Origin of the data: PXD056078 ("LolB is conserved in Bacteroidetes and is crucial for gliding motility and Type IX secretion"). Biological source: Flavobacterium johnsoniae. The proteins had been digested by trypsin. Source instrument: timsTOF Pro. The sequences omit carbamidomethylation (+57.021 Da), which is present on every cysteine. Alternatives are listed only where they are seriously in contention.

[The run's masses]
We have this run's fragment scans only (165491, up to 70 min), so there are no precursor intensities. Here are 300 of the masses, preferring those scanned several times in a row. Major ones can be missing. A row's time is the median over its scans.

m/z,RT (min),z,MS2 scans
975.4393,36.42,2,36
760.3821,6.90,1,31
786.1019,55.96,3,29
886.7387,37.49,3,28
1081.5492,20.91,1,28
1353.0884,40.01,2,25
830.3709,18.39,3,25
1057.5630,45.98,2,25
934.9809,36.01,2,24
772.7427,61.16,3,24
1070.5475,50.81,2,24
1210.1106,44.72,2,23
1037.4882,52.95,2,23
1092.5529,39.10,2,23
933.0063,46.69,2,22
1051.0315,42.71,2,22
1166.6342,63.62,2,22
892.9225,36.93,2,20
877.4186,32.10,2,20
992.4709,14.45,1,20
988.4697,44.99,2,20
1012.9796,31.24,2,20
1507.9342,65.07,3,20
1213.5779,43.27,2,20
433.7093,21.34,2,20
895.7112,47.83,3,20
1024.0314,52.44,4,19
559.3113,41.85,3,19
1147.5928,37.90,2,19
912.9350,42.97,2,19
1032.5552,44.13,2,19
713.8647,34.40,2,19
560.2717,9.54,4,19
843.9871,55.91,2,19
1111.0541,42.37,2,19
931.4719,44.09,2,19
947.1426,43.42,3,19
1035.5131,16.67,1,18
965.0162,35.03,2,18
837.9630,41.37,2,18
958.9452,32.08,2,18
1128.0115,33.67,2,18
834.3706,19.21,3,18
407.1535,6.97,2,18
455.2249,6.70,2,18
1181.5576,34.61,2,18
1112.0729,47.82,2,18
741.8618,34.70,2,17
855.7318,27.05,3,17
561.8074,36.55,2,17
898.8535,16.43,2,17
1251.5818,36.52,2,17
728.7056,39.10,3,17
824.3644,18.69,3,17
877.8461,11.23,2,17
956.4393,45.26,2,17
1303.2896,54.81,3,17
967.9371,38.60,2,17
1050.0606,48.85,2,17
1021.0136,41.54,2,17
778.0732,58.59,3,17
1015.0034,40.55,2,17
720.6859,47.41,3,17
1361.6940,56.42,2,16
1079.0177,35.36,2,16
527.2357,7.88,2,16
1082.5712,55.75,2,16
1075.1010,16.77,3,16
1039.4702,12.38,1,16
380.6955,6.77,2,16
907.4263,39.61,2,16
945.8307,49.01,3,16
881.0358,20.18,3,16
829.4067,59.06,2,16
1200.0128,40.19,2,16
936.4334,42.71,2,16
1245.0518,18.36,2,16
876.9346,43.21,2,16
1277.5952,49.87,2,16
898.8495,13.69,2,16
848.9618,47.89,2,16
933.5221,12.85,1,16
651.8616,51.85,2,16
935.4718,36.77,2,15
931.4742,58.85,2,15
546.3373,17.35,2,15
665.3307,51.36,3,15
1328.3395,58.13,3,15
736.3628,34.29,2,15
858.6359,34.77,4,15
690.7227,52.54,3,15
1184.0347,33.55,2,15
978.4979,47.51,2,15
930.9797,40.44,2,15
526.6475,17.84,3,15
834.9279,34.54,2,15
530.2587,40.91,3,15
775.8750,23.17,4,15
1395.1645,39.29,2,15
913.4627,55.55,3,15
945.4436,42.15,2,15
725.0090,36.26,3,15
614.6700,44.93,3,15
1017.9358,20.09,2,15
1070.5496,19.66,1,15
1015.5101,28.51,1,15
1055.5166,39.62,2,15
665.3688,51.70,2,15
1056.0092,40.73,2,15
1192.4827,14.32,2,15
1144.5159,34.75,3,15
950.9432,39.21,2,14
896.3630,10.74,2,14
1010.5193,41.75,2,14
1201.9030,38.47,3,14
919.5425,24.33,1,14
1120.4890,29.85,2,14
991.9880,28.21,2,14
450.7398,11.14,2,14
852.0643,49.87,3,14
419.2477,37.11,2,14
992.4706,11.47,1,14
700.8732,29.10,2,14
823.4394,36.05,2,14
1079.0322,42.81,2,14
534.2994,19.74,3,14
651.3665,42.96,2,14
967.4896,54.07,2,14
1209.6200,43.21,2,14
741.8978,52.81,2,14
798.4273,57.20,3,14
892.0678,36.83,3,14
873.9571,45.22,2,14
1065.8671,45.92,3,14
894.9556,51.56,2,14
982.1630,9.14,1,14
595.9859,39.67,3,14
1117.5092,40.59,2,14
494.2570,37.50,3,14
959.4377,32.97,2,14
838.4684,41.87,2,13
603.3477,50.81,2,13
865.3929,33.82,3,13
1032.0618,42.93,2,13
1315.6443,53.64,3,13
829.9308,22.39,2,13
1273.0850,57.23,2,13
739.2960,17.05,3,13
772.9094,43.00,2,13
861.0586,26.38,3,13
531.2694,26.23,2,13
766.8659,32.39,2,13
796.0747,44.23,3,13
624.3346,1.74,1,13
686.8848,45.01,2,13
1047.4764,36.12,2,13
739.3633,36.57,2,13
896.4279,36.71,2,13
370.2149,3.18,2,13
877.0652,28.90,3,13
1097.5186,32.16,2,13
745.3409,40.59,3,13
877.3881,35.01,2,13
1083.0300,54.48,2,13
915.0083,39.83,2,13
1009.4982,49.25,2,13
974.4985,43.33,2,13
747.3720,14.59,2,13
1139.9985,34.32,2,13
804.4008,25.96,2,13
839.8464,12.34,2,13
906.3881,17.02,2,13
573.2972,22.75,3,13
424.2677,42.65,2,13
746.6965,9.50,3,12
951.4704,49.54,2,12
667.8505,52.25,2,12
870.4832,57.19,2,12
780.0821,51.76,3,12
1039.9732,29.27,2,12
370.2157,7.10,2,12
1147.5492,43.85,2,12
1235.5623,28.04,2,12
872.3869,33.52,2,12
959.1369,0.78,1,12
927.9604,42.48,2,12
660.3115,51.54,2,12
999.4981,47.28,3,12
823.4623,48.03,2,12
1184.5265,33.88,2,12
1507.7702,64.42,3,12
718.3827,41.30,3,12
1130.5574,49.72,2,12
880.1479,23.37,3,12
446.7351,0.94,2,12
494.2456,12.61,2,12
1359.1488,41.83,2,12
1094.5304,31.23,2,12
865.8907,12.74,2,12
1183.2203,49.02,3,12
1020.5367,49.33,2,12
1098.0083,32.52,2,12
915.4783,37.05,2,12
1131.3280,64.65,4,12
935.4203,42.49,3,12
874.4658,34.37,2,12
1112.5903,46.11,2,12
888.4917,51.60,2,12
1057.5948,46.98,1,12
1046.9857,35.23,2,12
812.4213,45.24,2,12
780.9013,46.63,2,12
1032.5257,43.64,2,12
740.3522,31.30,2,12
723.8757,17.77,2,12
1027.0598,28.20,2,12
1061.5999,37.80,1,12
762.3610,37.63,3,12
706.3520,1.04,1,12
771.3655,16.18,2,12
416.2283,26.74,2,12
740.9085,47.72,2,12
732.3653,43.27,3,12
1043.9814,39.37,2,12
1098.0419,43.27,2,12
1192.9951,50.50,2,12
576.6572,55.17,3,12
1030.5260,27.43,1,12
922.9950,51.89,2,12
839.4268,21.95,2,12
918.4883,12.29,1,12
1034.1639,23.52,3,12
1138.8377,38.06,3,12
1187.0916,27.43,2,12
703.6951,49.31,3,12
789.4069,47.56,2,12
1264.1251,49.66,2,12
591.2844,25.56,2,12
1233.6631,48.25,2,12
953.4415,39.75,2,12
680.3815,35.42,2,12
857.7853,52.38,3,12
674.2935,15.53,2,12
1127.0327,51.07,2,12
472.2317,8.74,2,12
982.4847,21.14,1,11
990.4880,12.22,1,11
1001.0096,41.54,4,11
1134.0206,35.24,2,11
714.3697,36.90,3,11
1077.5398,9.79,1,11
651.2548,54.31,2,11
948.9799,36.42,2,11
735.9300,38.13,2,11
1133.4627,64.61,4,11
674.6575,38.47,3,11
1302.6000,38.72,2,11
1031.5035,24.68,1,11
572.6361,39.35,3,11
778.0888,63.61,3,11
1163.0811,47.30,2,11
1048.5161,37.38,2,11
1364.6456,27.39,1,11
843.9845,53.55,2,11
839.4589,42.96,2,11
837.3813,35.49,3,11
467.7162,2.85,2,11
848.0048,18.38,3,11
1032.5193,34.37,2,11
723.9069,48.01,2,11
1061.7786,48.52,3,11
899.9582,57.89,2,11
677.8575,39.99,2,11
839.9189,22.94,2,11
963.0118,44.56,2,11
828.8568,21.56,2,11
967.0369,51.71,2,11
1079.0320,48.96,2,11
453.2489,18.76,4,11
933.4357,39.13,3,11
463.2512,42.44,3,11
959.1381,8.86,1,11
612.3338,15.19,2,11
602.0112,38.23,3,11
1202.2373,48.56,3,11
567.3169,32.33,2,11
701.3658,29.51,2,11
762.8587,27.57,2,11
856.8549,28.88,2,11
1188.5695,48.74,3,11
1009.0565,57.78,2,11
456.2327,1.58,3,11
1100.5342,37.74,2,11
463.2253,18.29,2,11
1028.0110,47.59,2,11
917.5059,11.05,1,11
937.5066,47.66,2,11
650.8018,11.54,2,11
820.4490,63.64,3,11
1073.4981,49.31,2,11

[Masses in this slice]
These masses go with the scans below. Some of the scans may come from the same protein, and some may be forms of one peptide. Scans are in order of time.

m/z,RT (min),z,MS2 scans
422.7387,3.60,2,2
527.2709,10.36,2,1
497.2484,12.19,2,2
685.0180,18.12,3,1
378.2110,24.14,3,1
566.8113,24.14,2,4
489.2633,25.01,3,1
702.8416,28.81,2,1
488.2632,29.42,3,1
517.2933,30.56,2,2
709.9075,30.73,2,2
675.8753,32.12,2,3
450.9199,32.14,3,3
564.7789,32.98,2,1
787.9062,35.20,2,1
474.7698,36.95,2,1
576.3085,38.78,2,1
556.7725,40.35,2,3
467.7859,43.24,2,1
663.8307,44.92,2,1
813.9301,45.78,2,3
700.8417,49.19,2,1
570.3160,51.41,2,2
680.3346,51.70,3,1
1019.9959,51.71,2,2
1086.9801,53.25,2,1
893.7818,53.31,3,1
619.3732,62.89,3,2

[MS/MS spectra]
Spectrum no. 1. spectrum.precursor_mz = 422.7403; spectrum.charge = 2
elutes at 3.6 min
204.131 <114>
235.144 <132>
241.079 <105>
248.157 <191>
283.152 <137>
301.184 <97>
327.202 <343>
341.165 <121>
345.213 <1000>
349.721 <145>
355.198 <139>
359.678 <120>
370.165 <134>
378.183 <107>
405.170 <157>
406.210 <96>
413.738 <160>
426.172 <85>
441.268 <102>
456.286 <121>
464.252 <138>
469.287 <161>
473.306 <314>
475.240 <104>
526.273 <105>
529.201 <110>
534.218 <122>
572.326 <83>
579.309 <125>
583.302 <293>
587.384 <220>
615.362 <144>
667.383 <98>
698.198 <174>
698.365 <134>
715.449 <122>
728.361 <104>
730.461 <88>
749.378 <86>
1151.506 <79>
Leading candidate: EEIKPTK, very strong
Protein: D-alanyl-lipoteichoic acid acyltransferase DltB, MBOAT superfamily (SAMN05444388_103229, A0A1M5KVK8)
Annotation: {"248.16": "y2+", "345.21": "y3+", "473.31": "y4+", "715.45": "y6+", "698.37": "b6+", "327.20": "y3-H2O+", "456.29": "y4-NH3+", "241.08": "b2-H2O+", "579.31": "b5-H2O+", "413.74": "prec-H2O++"}

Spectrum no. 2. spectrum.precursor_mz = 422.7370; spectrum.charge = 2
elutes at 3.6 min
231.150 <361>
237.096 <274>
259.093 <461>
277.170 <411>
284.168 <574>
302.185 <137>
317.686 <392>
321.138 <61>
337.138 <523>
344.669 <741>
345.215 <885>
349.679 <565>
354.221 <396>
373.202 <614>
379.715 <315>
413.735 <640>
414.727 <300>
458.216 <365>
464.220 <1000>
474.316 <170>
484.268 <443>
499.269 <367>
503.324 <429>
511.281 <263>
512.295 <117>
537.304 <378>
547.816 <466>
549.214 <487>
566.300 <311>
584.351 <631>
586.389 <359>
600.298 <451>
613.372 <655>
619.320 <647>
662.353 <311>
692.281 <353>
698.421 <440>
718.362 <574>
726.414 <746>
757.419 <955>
Leading candidate: EEIKPTK, weak
Protein: D-alanyl-lipoteichoic acid acyltransferase DltB, MBOAT superfamily (SAMN05444388_103229, A0A1M5KVK8), if the peptide is right
Annotation: {"345.22": "y3+", "586.39": "y5+", "259.09": "b2+", "698.42": "y6-NH3+", "413.74": "prec-H2O++"}

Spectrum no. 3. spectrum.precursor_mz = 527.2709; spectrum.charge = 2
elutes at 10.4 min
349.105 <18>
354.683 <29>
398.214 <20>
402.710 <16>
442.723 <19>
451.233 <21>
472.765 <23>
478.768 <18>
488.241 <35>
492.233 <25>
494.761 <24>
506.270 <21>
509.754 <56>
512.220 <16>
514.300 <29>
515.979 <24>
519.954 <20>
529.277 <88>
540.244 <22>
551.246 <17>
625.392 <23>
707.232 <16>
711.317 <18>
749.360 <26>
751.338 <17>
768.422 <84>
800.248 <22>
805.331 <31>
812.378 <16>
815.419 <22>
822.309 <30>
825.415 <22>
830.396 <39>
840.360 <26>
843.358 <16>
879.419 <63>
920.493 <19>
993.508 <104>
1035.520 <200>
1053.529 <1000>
Leading candidate: unassigned

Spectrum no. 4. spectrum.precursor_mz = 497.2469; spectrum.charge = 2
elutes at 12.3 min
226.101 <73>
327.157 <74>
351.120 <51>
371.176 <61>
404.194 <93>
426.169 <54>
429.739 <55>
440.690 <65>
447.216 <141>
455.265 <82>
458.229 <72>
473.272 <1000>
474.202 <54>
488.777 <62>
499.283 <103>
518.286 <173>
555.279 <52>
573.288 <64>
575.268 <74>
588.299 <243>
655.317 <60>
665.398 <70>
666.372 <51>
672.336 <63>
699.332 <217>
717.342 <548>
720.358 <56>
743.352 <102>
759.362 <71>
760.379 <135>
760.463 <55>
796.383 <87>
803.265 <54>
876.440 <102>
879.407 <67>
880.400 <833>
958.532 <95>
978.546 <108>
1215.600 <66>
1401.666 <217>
Leading candidate: IYEDPQTK, strong
Protein: ABC-type Fe3+/spermidine/putrescine transport systems, ATPase components (SAMN05444388_103240, A0A1M7DJL4)
Annotation: {"473.27": "y4+", "588.30": "y5+", "717.34": "y6+", "880.40": "y7+", "455.27": "y4-H2O+", "699.33": "y6-H2O+"}

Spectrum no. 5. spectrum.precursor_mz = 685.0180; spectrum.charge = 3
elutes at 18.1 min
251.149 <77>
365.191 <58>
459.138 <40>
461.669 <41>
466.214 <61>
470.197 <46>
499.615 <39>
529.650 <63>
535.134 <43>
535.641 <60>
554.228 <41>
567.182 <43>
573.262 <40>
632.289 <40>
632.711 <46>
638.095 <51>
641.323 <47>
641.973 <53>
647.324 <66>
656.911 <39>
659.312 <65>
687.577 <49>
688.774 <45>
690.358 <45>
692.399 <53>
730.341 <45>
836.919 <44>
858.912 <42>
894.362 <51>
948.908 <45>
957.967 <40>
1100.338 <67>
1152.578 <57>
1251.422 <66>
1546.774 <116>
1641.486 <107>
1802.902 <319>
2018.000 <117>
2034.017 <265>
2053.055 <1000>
Leading candidate: LHNTLIESNEQENEKVR, very weak; alternatively LSSKIYKSTSDIADYFSK, very weak
Protein: Uncharacterized protein (SAMN05444388_101526, A0A1M5GR31), if the peptide is right
Annotation (first sequence): {"1802.90": "y15+", "647.32": "y16+++", "251.15": "b2+", "365.19": "b3+", "692.40": "b6+"}

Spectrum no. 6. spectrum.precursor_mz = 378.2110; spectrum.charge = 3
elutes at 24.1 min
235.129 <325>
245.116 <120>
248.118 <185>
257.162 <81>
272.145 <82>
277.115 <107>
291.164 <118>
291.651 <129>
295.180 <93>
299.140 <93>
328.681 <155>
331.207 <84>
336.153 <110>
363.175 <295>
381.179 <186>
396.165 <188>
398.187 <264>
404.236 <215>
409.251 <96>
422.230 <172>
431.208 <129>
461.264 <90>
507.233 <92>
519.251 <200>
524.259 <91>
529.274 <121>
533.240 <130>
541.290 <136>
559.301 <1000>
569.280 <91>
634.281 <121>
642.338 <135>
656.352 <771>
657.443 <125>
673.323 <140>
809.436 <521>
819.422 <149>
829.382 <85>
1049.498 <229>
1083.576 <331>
Leading candidate: TLVYPHQFK, strong
Protein: ABC-type Fe3+/spermidine/putrescine transport systems, ATPase components (SAMN05444388_103240, A0A1M7DJL4)
Annotation: {"559.30": "y4+", "656.35": "y5+", "328.68": "y5++", "819.42": "y6+", "541.29": "y4-H2O+", "363.18": "internal PHQ"}

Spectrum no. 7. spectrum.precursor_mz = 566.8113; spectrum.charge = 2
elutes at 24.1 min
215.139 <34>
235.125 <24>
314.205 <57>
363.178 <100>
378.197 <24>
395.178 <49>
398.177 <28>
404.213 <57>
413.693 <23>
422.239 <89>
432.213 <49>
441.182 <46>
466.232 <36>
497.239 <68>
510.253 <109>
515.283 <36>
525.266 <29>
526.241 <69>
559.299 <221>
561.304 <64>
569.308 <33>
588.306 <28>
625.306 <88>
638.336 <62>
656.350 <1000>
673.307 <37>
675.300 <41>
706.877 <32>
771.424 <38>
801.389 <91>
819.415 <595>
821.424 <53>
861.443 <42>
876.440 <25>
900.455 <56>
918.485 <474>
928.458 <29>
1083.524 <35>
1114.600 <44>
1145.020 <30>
Same neutral mass as scan 6, at another charge and at about the same time. Recurring here: scan 6's y4+, y5+ and y6+.
Leading candidate: TLVYPHQFK, very strong
Protein: ABC-type Fe3+/spermidine/putrescine transport systems, ATPase components (SAMN05444388_103240, A0A1M7DJL4)
Annotation: {"422.24": "y3+", "559.30": "y4+", "656.35": "y5+", "819.42": "y6+", "918.49": "y7+", "215.14": "b2+", "314.21": "b3+", "821.42": "b7-H2O+", "363.18": "internal PHQ", "526.24": "internal YPHQ"}

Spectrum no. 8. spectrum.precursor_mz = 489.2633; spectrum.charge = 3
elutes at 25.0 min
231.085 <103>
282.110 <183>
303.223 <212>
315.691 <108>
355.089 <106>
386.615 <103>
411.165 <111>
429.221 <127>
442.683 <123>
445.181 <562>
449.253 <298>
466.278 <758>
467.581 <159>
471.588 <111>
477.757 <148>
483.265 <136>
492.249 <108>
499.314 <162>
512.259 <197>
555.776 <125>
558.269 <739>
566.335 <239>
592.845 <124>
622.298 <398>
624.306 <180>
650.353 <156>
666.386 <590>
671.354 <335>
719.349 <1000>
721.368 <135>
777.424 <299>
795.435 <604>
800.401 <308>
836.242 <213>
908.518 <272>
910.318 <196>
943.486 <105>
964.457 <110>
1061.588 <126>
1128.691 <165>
Leading candidate: GSHYLIETVYKR, very strong
Protein: ABC-type Fe3+/spermidine/putrescine transport systems, ATPase components (SAMN05444388_103240, A0A1M7DJL4)
Annotation: {"466.28": "y3+", "666.39": "y5+", "795.44": "y6+", "908.52": "y7+", "592.85": "y9++", "445.18": "b4+", "558.27": "b5+", "671.35": "b6+", "800.40": "b7+", "449.25": "y3-NH3+", "777.42": "y6-H2O+", "483.27": "prec-H2O+++"}

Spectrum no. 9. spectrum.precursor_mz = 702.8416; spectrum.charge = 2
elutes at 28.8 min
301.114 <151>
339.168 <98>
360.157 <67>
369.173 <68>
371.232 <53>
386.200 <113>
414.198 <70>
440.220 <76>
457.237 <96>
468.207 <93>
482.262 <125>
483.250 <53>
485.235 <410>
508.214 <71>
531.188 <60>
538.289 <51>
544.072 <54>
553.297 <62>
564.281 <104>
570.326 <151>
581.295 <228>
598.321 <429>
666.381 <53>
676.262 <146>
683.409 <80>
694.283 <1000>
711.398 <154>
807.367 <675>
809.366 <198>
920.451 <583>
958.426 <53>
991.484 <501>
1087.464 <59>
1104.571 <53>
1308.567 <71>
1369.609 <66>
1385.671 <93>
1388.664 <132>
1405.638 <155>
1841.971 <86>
Leading candidate: GENIAIIGESGCGK, strong
Protein: ABC-type Fe3+/spermidine/putrescine transport systems, ATPase components (SAMN05444388_103240, A0A1M7DJL4)
Annotation: {"508.21": "y5+", "694.28": "y7+", "807.37": "y8+", "920.45": "y9+", "991.48": "y10+", "1104.57": "y11+", "301.11": "b3+", "414.20": "b4+", "485.24": "b5+", "598.32": "b6+", "711.40": "b7+", "468.21": "b5-NH3+", "581.30": "b6-NH3+", "386.20": "a4+", "457.24": "a5+", "570.33": "a6+", "683.41": "a7+"}

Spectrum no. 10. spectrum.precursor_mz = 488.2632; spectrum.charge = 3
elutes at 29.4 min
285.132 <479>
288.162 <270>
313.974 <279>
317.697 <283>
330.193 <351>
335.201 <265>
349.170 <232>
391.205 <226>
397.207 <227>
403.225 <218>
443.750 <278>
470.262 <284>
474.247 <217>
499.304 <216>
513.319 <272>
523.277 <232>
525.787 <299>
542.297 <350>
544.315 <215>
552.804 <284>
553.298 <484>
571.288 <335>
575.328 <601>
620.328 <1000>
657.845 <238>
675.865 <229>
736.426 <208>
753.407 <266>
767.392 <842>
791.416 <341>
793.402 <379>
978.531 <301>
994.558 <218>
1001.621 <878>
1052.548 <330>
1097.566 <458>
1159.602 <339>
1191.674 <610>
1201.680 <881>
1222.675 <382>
Leading candidate: HFKPSVFASLSDK, strong
Protein: HTH cro/C1-type domain-containing protein (SAMN05444388_101850, A0A1M6PZG2)
Annotation: {"349.17": "y3+", "620.33": "y6+", "767.39": "y7+", "525.79": "y10++", "285.13": "b2+", "1097.57": "b10-NH3+"}

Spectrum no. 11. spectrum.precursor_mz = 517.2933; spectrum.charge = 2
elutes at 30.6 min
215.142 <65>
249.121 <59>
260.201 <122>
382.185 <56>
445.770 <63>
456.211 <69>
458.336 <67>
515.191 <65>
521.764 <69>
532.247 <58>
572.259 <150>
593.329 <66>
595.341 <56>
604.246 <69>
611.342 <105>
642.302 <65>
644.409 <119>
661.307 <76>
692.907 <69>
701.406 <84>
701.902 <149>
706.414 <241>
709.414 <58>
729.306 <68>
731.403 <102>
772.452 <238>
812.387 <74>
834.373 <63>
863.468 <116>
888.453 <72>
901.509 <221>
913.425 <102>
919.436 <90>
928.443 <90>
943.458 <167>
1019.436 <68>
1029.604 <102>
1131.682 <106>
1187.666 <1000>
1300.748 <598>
Leading candidate: no confident match

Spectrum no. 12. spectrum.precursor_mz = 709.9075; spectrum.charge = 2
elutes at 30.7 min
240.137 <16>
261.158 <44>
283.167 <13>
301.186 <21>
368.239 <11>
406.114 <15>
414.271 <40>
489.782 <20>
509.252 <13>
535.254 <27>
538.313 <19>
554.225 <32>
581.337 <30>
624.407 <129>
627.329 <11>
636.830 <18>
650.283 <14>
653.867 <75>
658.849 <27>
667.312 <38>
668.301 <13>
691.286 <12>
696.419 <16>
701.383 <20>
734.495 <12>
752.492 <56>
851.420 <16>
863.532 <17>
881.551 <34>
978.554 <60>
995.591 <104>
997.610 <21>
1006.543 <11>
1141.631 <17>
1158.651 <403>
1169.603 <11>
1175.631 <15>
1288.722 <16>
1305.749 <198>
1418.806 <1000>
Leading candidate: IFYNEKPILGPK, very strong
Protein: ABC-type Fe3+/spermidine/putrescine transport systems, ATPase components (SAMN05444388_103240, A0A1M7DJL4)
Annotation: {"301.19": "y3+", "414.27": "y4+", "624.41": "y6+", "752.49": "y7+", "881.55": "y8+", "995.59": "y9+", "1158.65": "y10+", "261.16": "b2+", "667.31": "b5+", "1175.63": "b10+", "368.24": "y7-NH3++", "863.53": "y8-H2O+", "978.55": "y9-NH3+", "489.78": "y9-NH3++", "1141.63": "y10-NH3+", "650.28": "b5-NH3+", "701.38": "prec-NH3++", "1418.81": "prec+", "535.25": "internal YNEK", "554.23": "internal FYNE"}

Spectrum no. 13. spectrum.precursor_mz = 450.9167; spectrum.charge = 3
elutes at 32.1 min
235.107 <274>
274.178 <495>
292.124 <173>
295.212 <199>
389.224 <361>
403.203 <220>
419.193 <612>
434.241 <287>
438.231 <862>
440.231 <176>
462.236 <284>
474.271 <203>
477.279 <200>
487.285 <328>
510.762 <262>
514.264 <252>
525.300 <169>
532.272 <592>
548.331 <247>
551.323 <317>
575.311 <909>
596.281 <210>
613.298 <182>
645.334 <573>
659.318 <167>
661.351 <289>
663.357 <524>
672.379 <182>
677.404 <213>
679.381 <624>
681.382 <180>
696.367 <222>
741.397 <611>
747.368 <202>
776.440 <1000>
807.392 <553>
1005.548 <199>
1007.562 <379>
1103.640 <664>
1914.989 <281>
Leading candidate: AKDFLPQIYQK, very strong
Protein: D-alanyl-lipoteichoic acid acyltransferase DltB, MBOAT superfamily (SAMN05444388_103229, A0A1M5KVK8)
Annotation: {"438.23": "y3+", "551.32": "y4+", "679.38": "y5+", "776.44": "y6+", "462.24": "b4+", "575.31": "b5+", "672.38": "b6+", "434.24": "a4+"}

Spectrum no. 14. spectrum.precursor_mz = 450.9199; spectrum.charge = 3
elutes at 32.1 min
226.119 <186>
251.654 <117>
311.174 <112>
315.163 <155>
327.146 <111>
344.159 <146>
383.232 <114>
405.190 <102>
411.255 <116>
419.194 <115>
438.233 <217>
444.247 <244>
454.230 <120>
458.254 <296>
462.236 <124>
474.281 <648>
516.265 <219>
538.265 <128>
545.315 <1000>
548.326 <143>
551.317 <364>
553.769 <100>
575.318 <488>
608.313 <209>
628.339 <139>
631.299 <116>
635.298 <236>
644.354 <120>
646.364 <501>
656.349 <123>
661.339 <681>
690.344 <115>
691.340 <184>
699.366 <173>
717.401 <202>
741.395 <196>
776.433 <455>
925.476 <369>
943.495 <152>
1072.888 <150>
Same precursor as scan 13 and at about the same time. Recurring here: scan 13's b4+, b5+, y3+, y4+ and y6+.
Leading candidate: AKDFLPQIYQK, very strong
Protein: D-alanyl-lipoteichoic acid acyltransferase DltB, MBOAT superfamily (SAMN05444388_103229, A0A1M5KVK8)
Annotation: {"438.23": "y3+", "551.32": "y4+", "776.43": "y6+", "315.16": "b3+", "462.24": "b4+", "575.32": "b5+"}

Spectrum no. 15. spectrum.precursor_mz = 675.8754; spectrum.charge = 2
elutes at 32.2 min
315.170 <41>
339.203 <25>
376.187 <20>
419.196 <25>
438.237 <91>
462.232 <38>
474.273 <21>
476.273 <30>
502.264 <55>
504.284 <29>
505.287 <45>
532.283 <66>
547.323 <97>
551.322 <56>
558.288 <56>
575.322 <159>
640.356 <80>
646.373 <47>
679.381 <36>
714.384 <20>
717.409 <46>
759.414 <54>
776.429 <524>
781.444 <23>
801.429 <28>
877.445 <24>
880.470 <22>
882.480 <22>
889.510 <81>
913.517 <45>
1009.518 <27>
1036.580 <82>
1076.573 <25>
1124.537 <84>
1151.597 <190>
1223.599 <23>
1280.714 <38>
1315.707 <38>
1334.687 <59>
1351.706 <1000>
Same neutral mass as scan 14, in a different charge state and at about the same time. Shared peaks include that scan's b3+, b4+, b5+, y3+, y4+ and y6+.
Leading candidate: AKDFLPQIYQK, very strong
Protein: D-alanyl-lipoteichoic acid acyltransferase DltB, MBOAT superfamily (SAMN05444388_103229, A0A1M5KVK8)
Annotation: {"438.24": "y3+", "551.32": "y4+", "679.38": "y5+", "776.43": "y6+", "889.51": "y7+", "1036.58": "y8+", "1151.60": "y9+", "640.36": "y10++", "315.17": "b3+", "462.23": "b4+", "575.32": "b5+", "913.52": "b8+", "1076.57": "b9+", "759.41": "y6-NH3+", "558.29": "b5-NH3+", "547.32": "a5+", "339.20": "internal LPQ", "376.19": "internal DFL", "502.26": "internal PQIY", "504.28": "internal KDFL"}

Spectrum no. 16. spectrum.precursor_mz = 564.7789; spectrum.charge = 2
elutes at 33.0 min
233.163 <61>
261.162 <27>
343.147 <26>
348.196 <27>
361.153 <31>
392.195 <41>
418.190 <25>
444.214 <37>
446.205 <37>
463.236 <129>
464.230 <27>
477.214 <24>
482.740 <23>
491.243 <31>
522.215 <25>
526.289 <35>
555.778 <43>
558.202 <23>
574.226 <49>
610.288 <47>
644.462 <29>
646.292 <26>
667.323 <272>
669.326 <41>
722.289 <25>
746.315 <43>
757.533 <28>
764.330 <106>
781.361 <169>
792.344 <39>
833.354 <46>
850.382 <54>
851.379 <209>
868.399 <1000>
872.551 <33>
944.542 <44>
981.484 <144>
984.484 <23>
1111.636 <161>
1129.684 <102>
Leading candidate: FLSNGFANMK, very strong
Protein: ABC-type Fe3+/spermidine/putrescine transport systems, ATPase components (SAMN05444388_103240, A0A1M7DJL4)
Annotation: {"392.20": "y3+", "463.24": "y4+", "667.32": "y6+", "781.36": "y7+", "868.40": "y8+", "981.48": "y9+", "491.24": "y9++", "261.16": "b2+", "348.20": "b3+", "446.21": "y4-NH3+", "764.33": "y7-NH3+", "850.38": "y8-H2O+", "851.38": "y8-NH3+", "482.74": "y9-NH3++", "233.16": "a2+", "555.78": "prec-H2O++"}

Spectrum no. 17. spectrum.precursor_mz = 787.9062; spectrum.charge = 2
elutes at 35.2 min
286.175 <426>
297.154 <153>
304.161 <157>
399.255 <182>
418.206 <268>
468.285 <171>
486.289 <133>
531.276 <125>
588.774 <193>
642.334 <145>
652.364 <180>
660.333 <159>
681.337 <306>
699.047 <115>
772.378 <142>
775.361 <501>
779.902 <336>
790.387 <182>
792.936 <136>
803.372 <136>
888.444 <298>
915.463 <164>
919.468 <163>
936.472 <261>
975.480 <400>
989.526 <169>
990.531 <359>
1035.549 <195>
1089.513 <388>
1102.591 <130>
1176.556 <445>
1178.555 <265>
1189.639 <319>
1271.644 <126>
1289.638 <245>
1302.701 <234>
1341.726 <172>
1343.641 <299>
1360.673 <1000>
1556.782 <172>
Leading candidate: TIALSNSIDEINER, very strong
Protein: HTH cro/C1-type domain-containing protein (SAMN05444388_101850, A0A1M6PZG2)
Annotation: {"304.16": "y2+", "418.21": "y3+", "660.33": "y5+", "775.36": "y6+", "888.44": "y7+", "975.48": "y8+", "1089.51": "y9+", "1176.56": "y10+", "588.77": "y10++", "1289.64": "y11+", "1360.67": "y12+", "286.18": "b3+", "399.26": "b4+", "486.29": "b5+", "915.46": "b9+", "1271.64": "b12+", "1343.64": "y12-NH3+", "468.29": "b5-H2O+"}

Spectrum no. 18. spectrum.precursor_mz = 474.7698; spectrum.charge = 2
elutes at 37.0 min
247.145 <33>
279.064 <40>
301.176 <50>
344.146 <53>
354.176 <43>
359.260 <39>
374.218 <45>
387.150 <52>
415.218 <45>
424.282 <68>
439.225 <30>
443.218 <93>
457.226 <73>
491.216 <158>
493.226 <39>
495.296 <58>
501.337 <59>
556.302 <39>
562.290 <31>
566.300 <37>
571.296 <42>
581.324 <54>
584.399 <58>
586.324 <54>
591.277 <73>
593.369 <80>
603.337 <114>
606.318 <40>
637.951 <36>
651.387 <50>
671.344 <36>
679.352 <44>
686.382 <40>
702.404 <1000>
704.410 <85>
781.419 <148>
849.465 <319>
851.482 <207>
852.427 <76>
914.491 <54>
Leading candidate: VFVEDVLK, strong
Protein: Uncharacterized protein (SAMN05444388_101526, A0A1M5GR31)
Annotation: {"359.26": "y3+", "603.34": "y5+", "702.40": "y6+", "849.47": "y7+", "247.15": "b2+", "671.34": "b6-H2O+", "344.15": "internal VED", "491.22": "internal FVED"}

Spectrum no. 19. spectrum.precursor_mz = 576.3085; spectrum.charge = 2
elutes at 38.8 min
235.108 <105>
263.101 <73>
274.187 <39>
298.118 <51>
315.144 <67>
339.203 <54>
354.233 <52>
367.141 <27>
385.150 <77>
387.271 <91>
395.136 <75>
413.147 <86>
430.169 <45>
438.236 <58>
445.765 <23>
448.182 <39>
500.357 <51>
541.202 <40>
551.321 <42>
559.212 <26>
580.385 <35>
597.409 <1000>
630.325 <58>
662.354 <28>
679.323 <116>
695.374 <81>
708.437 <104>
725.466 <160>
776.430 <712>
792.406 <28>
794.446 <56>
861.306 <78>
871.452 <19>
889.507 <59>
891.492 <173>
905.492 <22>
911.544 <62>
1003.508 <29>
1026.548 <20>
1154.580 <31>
Against scan 13, this peptide measures about 199.13 Da lighter. Recurring here: that scan's y3+, y4+ and y6+.
Leading candidate: DFLPQIYQK, very strong
Protein: D-alanyl-lipoteichoic acid acyltransferase DltB, MBOAT superfamily (SAMN05444388_103229, A0A1M5KVK8)
Annotation: {"438.24": "y3+", "551.32": "y4+", "776.43": "y6+", "889.51": "y7+", "263.10": "b2+", "662.35": "y5-NH3+", "235.11": "a2+", "339.20": "internal LPQ", "630.33": "internal PQIYQ"}

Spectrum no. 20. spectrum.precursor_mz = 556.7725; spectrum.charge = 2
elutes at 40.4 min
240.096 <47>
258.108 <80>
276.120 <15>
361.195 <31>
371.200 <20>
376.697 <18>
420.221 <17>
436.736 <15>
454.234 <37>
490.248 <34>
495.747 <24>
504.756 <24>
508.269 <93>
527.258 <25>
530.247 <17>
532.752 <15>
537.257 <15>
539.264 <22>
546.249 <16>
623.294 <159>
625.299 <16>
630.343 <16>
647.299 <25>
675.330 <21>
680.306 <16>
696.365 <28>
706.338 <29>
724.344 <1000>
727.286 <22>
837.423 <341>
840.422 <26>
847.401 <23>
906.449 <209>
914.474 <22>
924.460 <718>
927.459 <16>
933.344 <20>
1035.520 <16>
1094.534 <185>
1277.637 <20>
Leading candidate: STSITDFWR, very strong
Protein: D-alanyl-lipoteichoic acid acyltransferase DltB, MBOAT superfamily (SAMN05444388_103229, A0A1M5KVK8)
Annotation: {"361.20": "y2+", "508.27": "y3+", "623.29": "y4+", "724.34": "y5+", "837.42": "y6+", "924.46": "y7+", "276.12": "b3+", "490.25": "b5+", "706.34": "y5-H2O+", "906.45": "y7-H2O+", "258.11": "b3-H2O+"}

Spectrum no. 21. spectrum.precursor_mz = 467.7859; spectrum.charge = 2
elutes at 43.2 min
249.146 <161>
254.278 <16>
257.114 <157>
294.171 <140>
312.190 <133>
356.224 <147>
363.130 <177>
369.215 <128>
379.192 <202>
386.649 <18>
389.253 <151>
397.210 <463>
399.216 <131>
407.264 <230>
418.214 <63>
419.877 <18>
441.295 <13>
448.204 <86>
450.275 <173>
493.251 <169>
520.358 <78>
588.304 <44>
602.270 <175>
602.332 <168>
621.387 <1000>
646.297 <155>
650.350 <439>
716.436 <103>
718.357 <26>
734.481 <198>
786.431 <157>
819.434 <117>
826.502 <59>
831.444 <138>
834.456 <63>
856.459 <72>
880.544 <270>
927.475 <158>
Leading candidate: EALTLIFK, very strong
Protein: Xylose isomerase domain protein TIM barrel (Fjoh_4045, A5FCK9)
Annotation: {"407.26": "y3+", "520.36": "y4+", "621.39": "y5+", "734.48": "y6+", "389.25": "y3-H2O+", "397.21": "b4-H2O+"}

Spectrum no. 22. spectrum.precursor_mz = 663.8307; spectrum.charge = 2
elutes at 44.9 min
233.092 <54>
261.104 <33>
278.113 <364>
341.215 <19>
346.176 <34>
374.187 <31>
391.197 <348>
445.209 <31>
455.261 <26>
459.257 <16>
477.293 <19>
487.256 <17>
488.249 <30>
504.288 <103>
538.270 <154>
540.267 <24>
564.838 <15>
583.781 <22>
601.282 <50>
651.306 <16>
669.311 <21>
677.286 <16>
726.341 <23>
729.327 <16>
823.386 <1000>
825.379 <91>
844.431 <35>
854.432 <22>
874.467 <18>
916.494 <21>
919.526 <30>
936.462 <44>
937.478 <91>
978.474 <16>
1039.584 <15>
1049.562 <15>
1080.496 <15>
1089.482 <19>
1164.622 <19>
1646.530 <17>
Leading candidate: YNLIPGMPFM[Oxidation]K, strong; alternatively YNLIPGMPYMK, very weak
Annotation (first sequence): {"538.27": "y4+", "669.31": "y5+", "726.34": "y6+", "823.39": "y7+", "936.46": "y8+", "1049.56": "y9+", "278.11": "b2+", "391.20": "b3+", "504.29": "b4+", "487.26": "b4-NH3+"}

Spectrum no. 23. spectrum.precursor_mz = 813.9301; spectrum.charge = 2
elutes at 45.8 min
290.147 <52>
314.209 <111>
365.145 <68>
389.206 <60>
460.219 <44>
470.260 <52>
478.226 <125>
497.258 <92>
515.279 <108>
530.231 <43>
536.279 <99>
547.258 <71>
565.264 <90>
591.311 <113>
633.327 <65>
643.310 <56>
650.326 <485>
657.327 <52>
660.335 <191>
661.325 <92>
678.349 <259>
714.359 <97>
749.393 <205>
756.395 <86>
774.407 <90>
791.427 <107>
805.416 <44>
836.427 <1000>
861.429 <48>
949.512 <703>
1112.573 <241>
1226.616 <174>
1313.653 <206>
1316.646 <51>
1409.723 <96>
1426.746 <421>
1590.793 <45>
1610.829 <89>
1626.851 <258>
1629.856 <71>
Leading candidate: TVISNYISVNFVDR, very strong
Protein: D-alanyl-lipoteichoic acid acyltransferase DltB, MBOAT superfamily (SAMN05444388_103229, A0A1M5KVK8)
Annotation: {"290.15": "y2+", "536.28": "y4+", "650.33": "y5+", "749.39": "y6+", "836.43": "y7+", "949.51": "y8+", "1112.57": "y9+", "1226.62": "y10+", "1313.65": "y11+", "657.33": "y11++", "1426.75": "y12+", "314.21": "b3+", "515.28": "b5+", "678.35": "b6+", "791.43": "b7+", "1409.72": "y12-NH3+", "660.34": "b6-H2O+", "661.33": "b6-NH3+", "774.41": "b7-NH3+", "861.43": "b8-NH3+", "805.42": "prec-NH3++", "1626.85": "prec+", "365.15": "internal SNY", "478.23": "internal ISNY"}

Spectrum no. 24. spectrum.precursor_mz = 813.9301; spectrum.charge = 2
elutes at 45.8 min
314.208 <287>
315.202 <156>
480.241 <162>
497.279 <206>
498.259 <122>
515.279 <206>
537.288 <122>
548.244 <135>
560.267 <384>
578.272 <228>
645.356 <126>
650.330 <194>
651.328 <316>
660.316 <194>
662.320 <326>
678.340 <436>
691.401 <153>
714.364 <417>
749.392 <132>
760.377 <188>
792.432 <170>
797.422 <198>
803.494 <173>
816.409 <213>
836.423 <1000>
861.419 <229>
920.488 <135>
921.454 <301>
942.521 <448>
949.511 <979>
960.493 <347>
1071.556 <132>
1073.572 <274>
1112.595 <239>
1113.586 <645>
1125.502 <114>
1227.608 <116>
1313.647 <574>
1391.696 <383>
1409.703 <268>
Same precursor as scan 23 and at about the same time. Recurring here: that scan's b3+, b5+, b6+, y5+, y6+, y7+, y8+ and y11+.
Leading candidate: TVISNYISVNFVDR, strong
Protein: D-alanyl-lipoteichoic acid acyltransferase DltB, MBOAT superfamily (SAMN05444388_103229, A0A1M5KVK8)
Annotation: {"650.33": "y5+", "749.39": "y6+", "836.42": "y7+", "949.51": "y8+", "1313.65": "y11+", "314.21": "b3+", "515.28": "b5+", "678.34": "b6+", "1409.70": "y12-NH3+", "497.28": "b5-H2O+", "498.26": "b5-NH3+", "861.42": "b8-NH3+", "960.49": "b9-NH3+", "1073.57": "b10-H2O+"}

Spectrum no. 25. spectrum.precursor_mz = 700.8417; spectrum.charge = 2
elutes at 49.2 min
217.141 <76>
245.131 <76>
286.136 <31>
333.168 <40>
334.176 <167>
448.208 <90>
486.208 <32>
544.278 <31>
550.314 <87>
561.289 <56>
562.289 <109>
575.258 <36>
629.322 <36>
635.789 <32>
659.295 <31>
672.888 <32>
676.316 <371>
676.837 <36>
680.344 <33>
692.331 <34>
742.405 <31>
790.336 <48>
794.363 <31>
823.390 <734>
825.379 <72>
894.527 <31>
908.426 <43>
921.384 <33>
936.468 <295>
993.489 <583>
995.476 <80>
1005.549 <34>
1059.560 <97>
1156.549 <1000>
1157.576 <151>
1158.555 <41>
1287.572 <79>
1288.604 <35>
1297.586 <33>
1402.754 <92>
Leading candidate: LMYGLFDLDEGK, very strong
Protein: ABC-type Fe3+/spermidine/putrescine transport systems, ATPase components (SAMN05444388_103240, A0A1M7DJL4)
Annotation: {"448.21": "y4+", "561.29": "y5+", "676.32": "y6+", "823.39": "y7+", "936.47": "y8+", "993.49": "y9+", "1156.55": "y10+", "1287.57": "y11+", "245.13": "b2+", "659.30": "y6-NH3+", "635.79": "y11-NH3++", "217.14": "a2+", "692.33": "prec-NH3++", "334.18": "internal YGL"}

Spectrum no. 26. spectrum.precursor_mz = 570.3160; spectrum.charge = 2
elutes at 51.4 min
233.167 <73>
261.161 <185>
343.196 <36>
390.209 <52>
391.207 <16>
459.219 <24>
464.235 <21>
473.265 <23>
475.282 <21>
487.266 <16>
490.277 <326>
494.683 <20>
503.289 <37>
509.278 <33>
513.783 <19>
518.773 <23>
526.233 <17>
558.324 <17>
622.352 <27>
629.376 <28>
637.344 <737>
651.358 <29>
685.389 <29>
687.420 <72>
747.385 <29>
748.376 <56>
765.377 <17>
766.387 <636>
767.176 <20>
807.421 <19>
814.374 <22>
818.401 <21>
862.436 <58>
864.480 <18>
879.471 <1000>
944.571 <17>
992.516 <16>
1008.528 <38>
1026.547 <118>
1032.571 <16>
Leading candidate: IFLEFFPAR, very strong
Protein: D-alanyl-lipoteichoic acid acyltransferase DltB, MBOAT superfamily (SAMN05444388_103229, A0A1M5KVK8)
Annotation: {"490.28": "y4+", "637.34": "y5+", "766.39": "y6+", "879.47": "y7+", "1026.55": "y8+", "513.78": "y8++", "261.16": "b2+", "503.29": "b4+", "748.38": "y6-H2O+", "862.44": "y7-NH3+", "1008.53": "y8-H2O+", "233.17": "a2+"}

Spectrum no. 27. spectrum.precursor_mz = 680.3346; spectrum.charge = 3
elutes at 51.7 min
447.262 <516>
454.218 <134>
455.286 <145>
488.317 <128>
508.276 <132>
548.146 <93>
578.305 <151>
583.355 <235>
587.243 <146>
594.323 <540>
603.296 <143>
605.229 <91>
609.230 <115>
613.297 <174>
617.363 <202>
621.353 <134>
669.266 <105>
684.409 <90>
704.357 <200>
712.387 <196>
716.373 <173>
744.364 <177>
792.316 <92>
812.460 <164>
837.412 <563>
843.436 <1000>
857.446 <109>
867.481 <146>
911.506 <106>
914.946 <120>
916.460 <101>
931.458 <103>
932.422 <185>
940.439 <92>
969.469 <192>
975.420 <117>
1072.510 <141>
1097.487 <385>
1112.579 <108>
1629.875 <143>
Leading candidate: VQELLEMVEMDQFSNVK, strong
Protein: ABC-type Fe3+/spermidine/putrescine transport systems, ATPase components (SAMN05444388_103240, A0A1M7DJL4)
Annotation: {"447.26": "y4+", "594.32": "y5+", "837.41": "y7+", "1097.49": "y9+", "583.36": "b5+", "712.39": "b6+", "843.44": "b7+"}

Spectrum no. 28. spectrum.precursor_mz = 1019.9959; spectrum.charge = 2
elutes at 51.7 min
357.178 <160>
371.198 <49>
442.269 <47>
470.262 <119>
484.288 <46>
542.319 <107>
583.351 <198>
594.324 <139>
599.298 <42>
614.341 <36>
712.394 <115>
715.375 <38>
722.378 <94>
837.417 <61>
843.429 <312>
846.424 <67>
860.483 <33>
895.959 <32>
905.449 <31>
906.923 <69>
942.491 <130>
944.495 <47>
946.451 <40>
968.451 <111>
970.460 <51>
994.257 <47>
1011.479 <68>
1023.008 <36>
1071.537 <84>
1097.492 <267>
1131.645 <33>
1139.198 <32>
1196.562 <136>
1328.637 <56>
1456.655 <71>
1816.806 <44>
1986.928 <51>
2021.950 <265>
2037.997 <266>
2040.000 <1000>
Same neutral mass as scan 27, at another charge and at about the same time. The peaks in common include scan 27's b5+, b6+, b7+, y5+, y7+ and y9+.
Leading candidate: VQELLEMVEMDQFSNVK, very strong
Protein: ABC-type Fe3+/spermidine/putrescine transport systems, ATPase components (SAMN05444388_103240, A0A1M7DJL4)
Annotation: {"594.32": "y5+", "722.38": "y6+", "837.42": "y7+", "968.45": "y8+", "1097.49": "y9+", "1196.56": "y10+", "1456.66": "y12+", "970.46": "y16++", "357.18": "b3+", "470.26": "b4+", "583.35": "b5+", "712.39": "b6+", "843.43": "b7+", "942.49": "b8+", "1071.54": "b9+", "442.27": "a4+", "1011.48": "prec-NH3++"}

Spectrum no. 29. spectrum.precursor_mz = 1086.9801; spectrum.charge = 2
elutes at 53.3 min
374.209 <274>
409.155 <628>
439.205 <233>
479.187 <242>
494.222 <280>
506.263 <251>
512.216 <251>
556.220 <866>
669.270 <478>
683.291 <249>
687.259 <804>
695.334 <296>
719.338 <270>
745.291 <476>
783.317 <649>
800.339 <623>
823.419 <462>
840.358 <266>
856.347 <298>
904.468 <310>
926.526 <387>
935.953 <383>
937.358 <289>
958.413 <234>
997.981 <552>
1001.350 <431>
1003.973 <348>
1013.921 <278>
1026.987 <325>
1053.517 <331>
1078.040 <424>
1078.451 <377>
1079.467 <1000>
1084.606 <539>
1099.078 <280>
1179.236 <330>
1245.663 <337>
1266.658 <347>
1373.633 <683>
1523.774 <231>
Leading candidate: YMNFMIGTYNDMFNGNLK, strong
Protein: D-alanyl-lipoteichoic acid acyltransferase DltB, MBOAT superfamily (SAMN05444388_103229, A0A1M5KVK8)
Annotation: {"823.42": "y7+", "1373.63": "y12+", "409.16": "b3+", "556.22": "b4+", "687.26": "b5+", "800.34": "b6+", "958.41": "b8+", "783.32": "b6-NH3+", "840.36": "b7-NH3+", "1078.45": "prec-NH3++"}

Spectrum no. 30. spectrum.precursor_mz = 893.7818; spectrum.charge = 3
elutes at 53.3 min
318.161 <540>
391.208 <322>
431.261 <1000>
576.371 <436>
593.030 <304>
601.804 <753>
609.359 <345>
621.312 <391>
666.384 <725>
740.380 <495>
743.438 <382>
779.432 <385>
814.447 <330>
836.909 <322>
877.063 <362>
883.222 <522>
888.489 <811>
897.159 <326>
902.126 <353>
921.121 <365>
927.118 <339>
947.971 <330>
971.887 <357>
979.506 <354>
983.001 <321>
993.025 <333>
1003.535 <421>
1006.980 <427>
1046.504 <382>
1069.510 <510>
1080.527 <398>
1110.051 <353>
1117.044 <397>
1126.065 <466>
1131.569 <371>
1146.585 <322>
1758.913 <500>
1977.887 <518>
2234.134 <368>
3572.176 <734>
Leading candidate: no reliable match

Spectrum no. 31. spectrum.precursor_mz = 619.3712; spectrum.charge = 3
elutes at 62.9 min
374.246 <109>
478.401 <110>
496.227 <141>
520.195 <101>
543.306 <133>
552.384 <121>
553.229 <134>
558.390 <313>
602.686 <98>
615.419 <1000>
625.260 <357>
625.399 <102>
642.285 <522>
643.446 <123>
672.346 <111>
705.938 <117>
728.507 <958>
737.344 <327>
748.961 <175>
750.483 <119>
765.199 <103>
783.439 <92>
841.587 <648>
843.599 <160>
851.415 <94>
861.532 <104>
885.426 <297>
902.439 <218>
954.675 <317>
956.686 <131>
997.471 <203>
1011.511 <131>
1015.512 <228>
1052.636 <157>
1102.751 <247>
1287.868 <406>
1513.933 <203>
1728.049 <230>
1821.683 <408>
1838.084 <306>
Leading candidate: QDVNNALFLIIGGLIKK, very strong
Protein: D-alanyl-lipoteichoic acid acyltransferase DltB, MBOAT superfamily (SAMN05444388_103229, A0A1M5KVK8)
Annotation: {"558.39": "y5+", "615.42": "y6+", "728.51": "y7+", "841.59": "y8+", "954.68": "y9+", "643.45": "y12++", "1513.93": "y14+", "1728.05": "y16+", "642.29": "b6+", "902.44": "b8+", "1015.51": "b9+", "748.96": "y14-NH3++", "553.23": "b5-H2O+", "625.26": "b6-NH3+", "885.43": "b8-NH3+", "374.25": "internal LFL"}

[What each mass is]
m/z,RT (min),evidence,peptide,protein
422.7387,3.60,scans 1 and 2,EEIKPTK,"D-alanyl-lipoteichoic acid acyltransferase DltB, MBOAT superfamily (A0A1M5KVK8)"
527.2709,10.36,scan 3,no label,-
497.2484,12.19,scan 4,IYEDPQTK,"ABC-type Fe3+/spermidine/putrescine transport systems, ATPase components (A0A1M7DJL4)"
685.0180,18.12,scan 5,LHNTLIESNEQENEKVR (only a guess),"Uncharacterized protein (A0A1M5GR31), if the peptide is right"
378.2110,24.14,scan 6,TLVYPHQFK,"ABC-type Fe3+/spermidine/putrescine transport systems, ATPase components (A0A1M7DJL4)"
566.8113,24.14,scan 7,TLVYPHQFK,"ABC-type Fe3+/spermidine/putrescine transport systems, ATPase components (A0A1M7DJL4)"
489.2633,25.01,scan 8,GSHYLIETVYKR,"ABC-type Fe3+/spermidine/putrescine transport systems, ATPase components (A0A1M7DJL4)"
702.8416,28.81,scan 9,GENIAIIGESGCGK,"ABC-type Fe3+/spermidine/putrescine transport systems, ATPase components (A0A1M7DJL4)"
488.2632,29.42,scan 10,HFKPSVFASLSDK,HTH cro/C1-type domain-containing protein (A0A1M6PZG2)
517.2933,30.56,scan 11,no label,-
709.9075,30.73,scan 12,IFYNEKPILGPK,"ABC-type Fe3+/spermidine/putrescine transport systems, ATPase components (A0A1M7DJL4)"
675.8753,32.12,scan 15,AKDFLPQIYQK,"D-alanyl-lipoteichoic acid acyltransferase DltB, MBOAT superfamily (A0A1M5KVK8)"
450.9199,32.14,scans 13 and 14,AKDFLPQIYQK,"D-alanyl-lipoteichoic acid acyltransferase DltB, MBOAT superfamily (A0A1M5KVK8)"
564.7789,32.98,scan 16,FLSNGFANMK,"ABC-type Fe3+/spermidine/putrescine transport systems, ATPase components (A0A1M7DJL4)"
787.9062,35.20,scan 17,TIALSNSIDEINER,HTH cro/C1-type domain-containing protein (A0A1M6PZG2)
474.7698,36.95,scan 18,VFVEDVLK,Uncharacterized protein (A0A1M5GR31)
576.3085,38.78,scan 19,DFLPQIYQK,"D-alanyl-lipoteichoic acid acyltransferase DltB, MBOAT superfamily (A0A1M5KVK8)"
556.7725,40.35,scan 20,STSITDFWR,"D-alanyl-lipoteichoic acid acyltransferase DltB, MBOAT superfamily (A0A1M5KVK8)"
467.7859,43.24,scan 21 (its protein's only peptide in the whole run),EALTLIFK,Xylose isomerase domain protein TIM barrel (A5FCK9) (rests on one peptide)
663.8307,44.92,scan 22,YNLIPGMPFM[Oxidation]K,-
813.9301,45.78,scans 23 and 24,TVISNYISVNFVDR,"D-alanyl-lipoteichoic acid acyltransferase DltB, MBOAT superfamily (A0A1M5KVK8)"
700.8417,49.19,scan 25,LMYGLFDLDEGK,"ABC-type Fe3+/spermidine/putrescine transport systems, ATPase components (A0A1M7DJL4)"
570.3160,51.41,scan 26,IFLEFFPAR,"D-alanyl-lipoteichoic acid acyltransferase DltB, MBOAT superfamily (A0A1M5KVK8)"
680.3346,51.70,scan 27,VQELLEMVEMDQFSNVK,"ABC-type Fe3+/spermidine/putrescine transport systems, ATPase components (A0A1M7DJL4)"
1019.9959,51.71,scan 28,VQELLEMVEMDQFSNVK,"ABC-type Fe3+/spermidine/putrescine transport systems, ATPase components (A0A1M7DJL4)"
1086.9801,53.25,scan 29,YMNFMIGTYNDMFNGNLK,"D-alanyl-lipoteichoic acid acyltransferase DltB, MBOAT superfamily (A0A1M5KVK8)"
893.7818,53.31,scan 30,no label,-
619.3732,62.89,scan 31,QDVNNALFLIIGGLIKK,"D-alanyl-lipoteichoic acid acyltransferase DltB, MBOAT superfamily (A0A1M5KVK8)"

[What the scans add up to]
- Scans 1, 13, 14, 15, 19, 20, 23, 24, 26, 29 and 31: 8 peptides of D-alanyl-lipoteichoic acid acyltransferase DltB, MBOAT superfamily (SAMN05444388_103229, A0A1M5KVK8). These scans cover residues 129-146, 173-179, 202-212, 218-248, 304-312 and 429-437 of its 560 residues. Scan 2 may belong here too.
- Scans 4, 6, 7, 8, 9, 12, 16, 25, 27 and 28: 8 peptides of ABC-type Fe3+/spermidine/putrescine transport systems, ATPase components (SAMN05444388_103240, A0A1M7DJL4). These scans cover residues 27-40, 46-69, 101-110, 114-130, 221-228, 255-263 and 281-292 of its 316 residues.
- Scans 10 and 17: 2 peptides of HTH cro/C1-type domain-containing protein (SAMN05444388_101850, A0A1M6PZG2). These scans cover residues 43-56 and 100-112 of its 134 residues.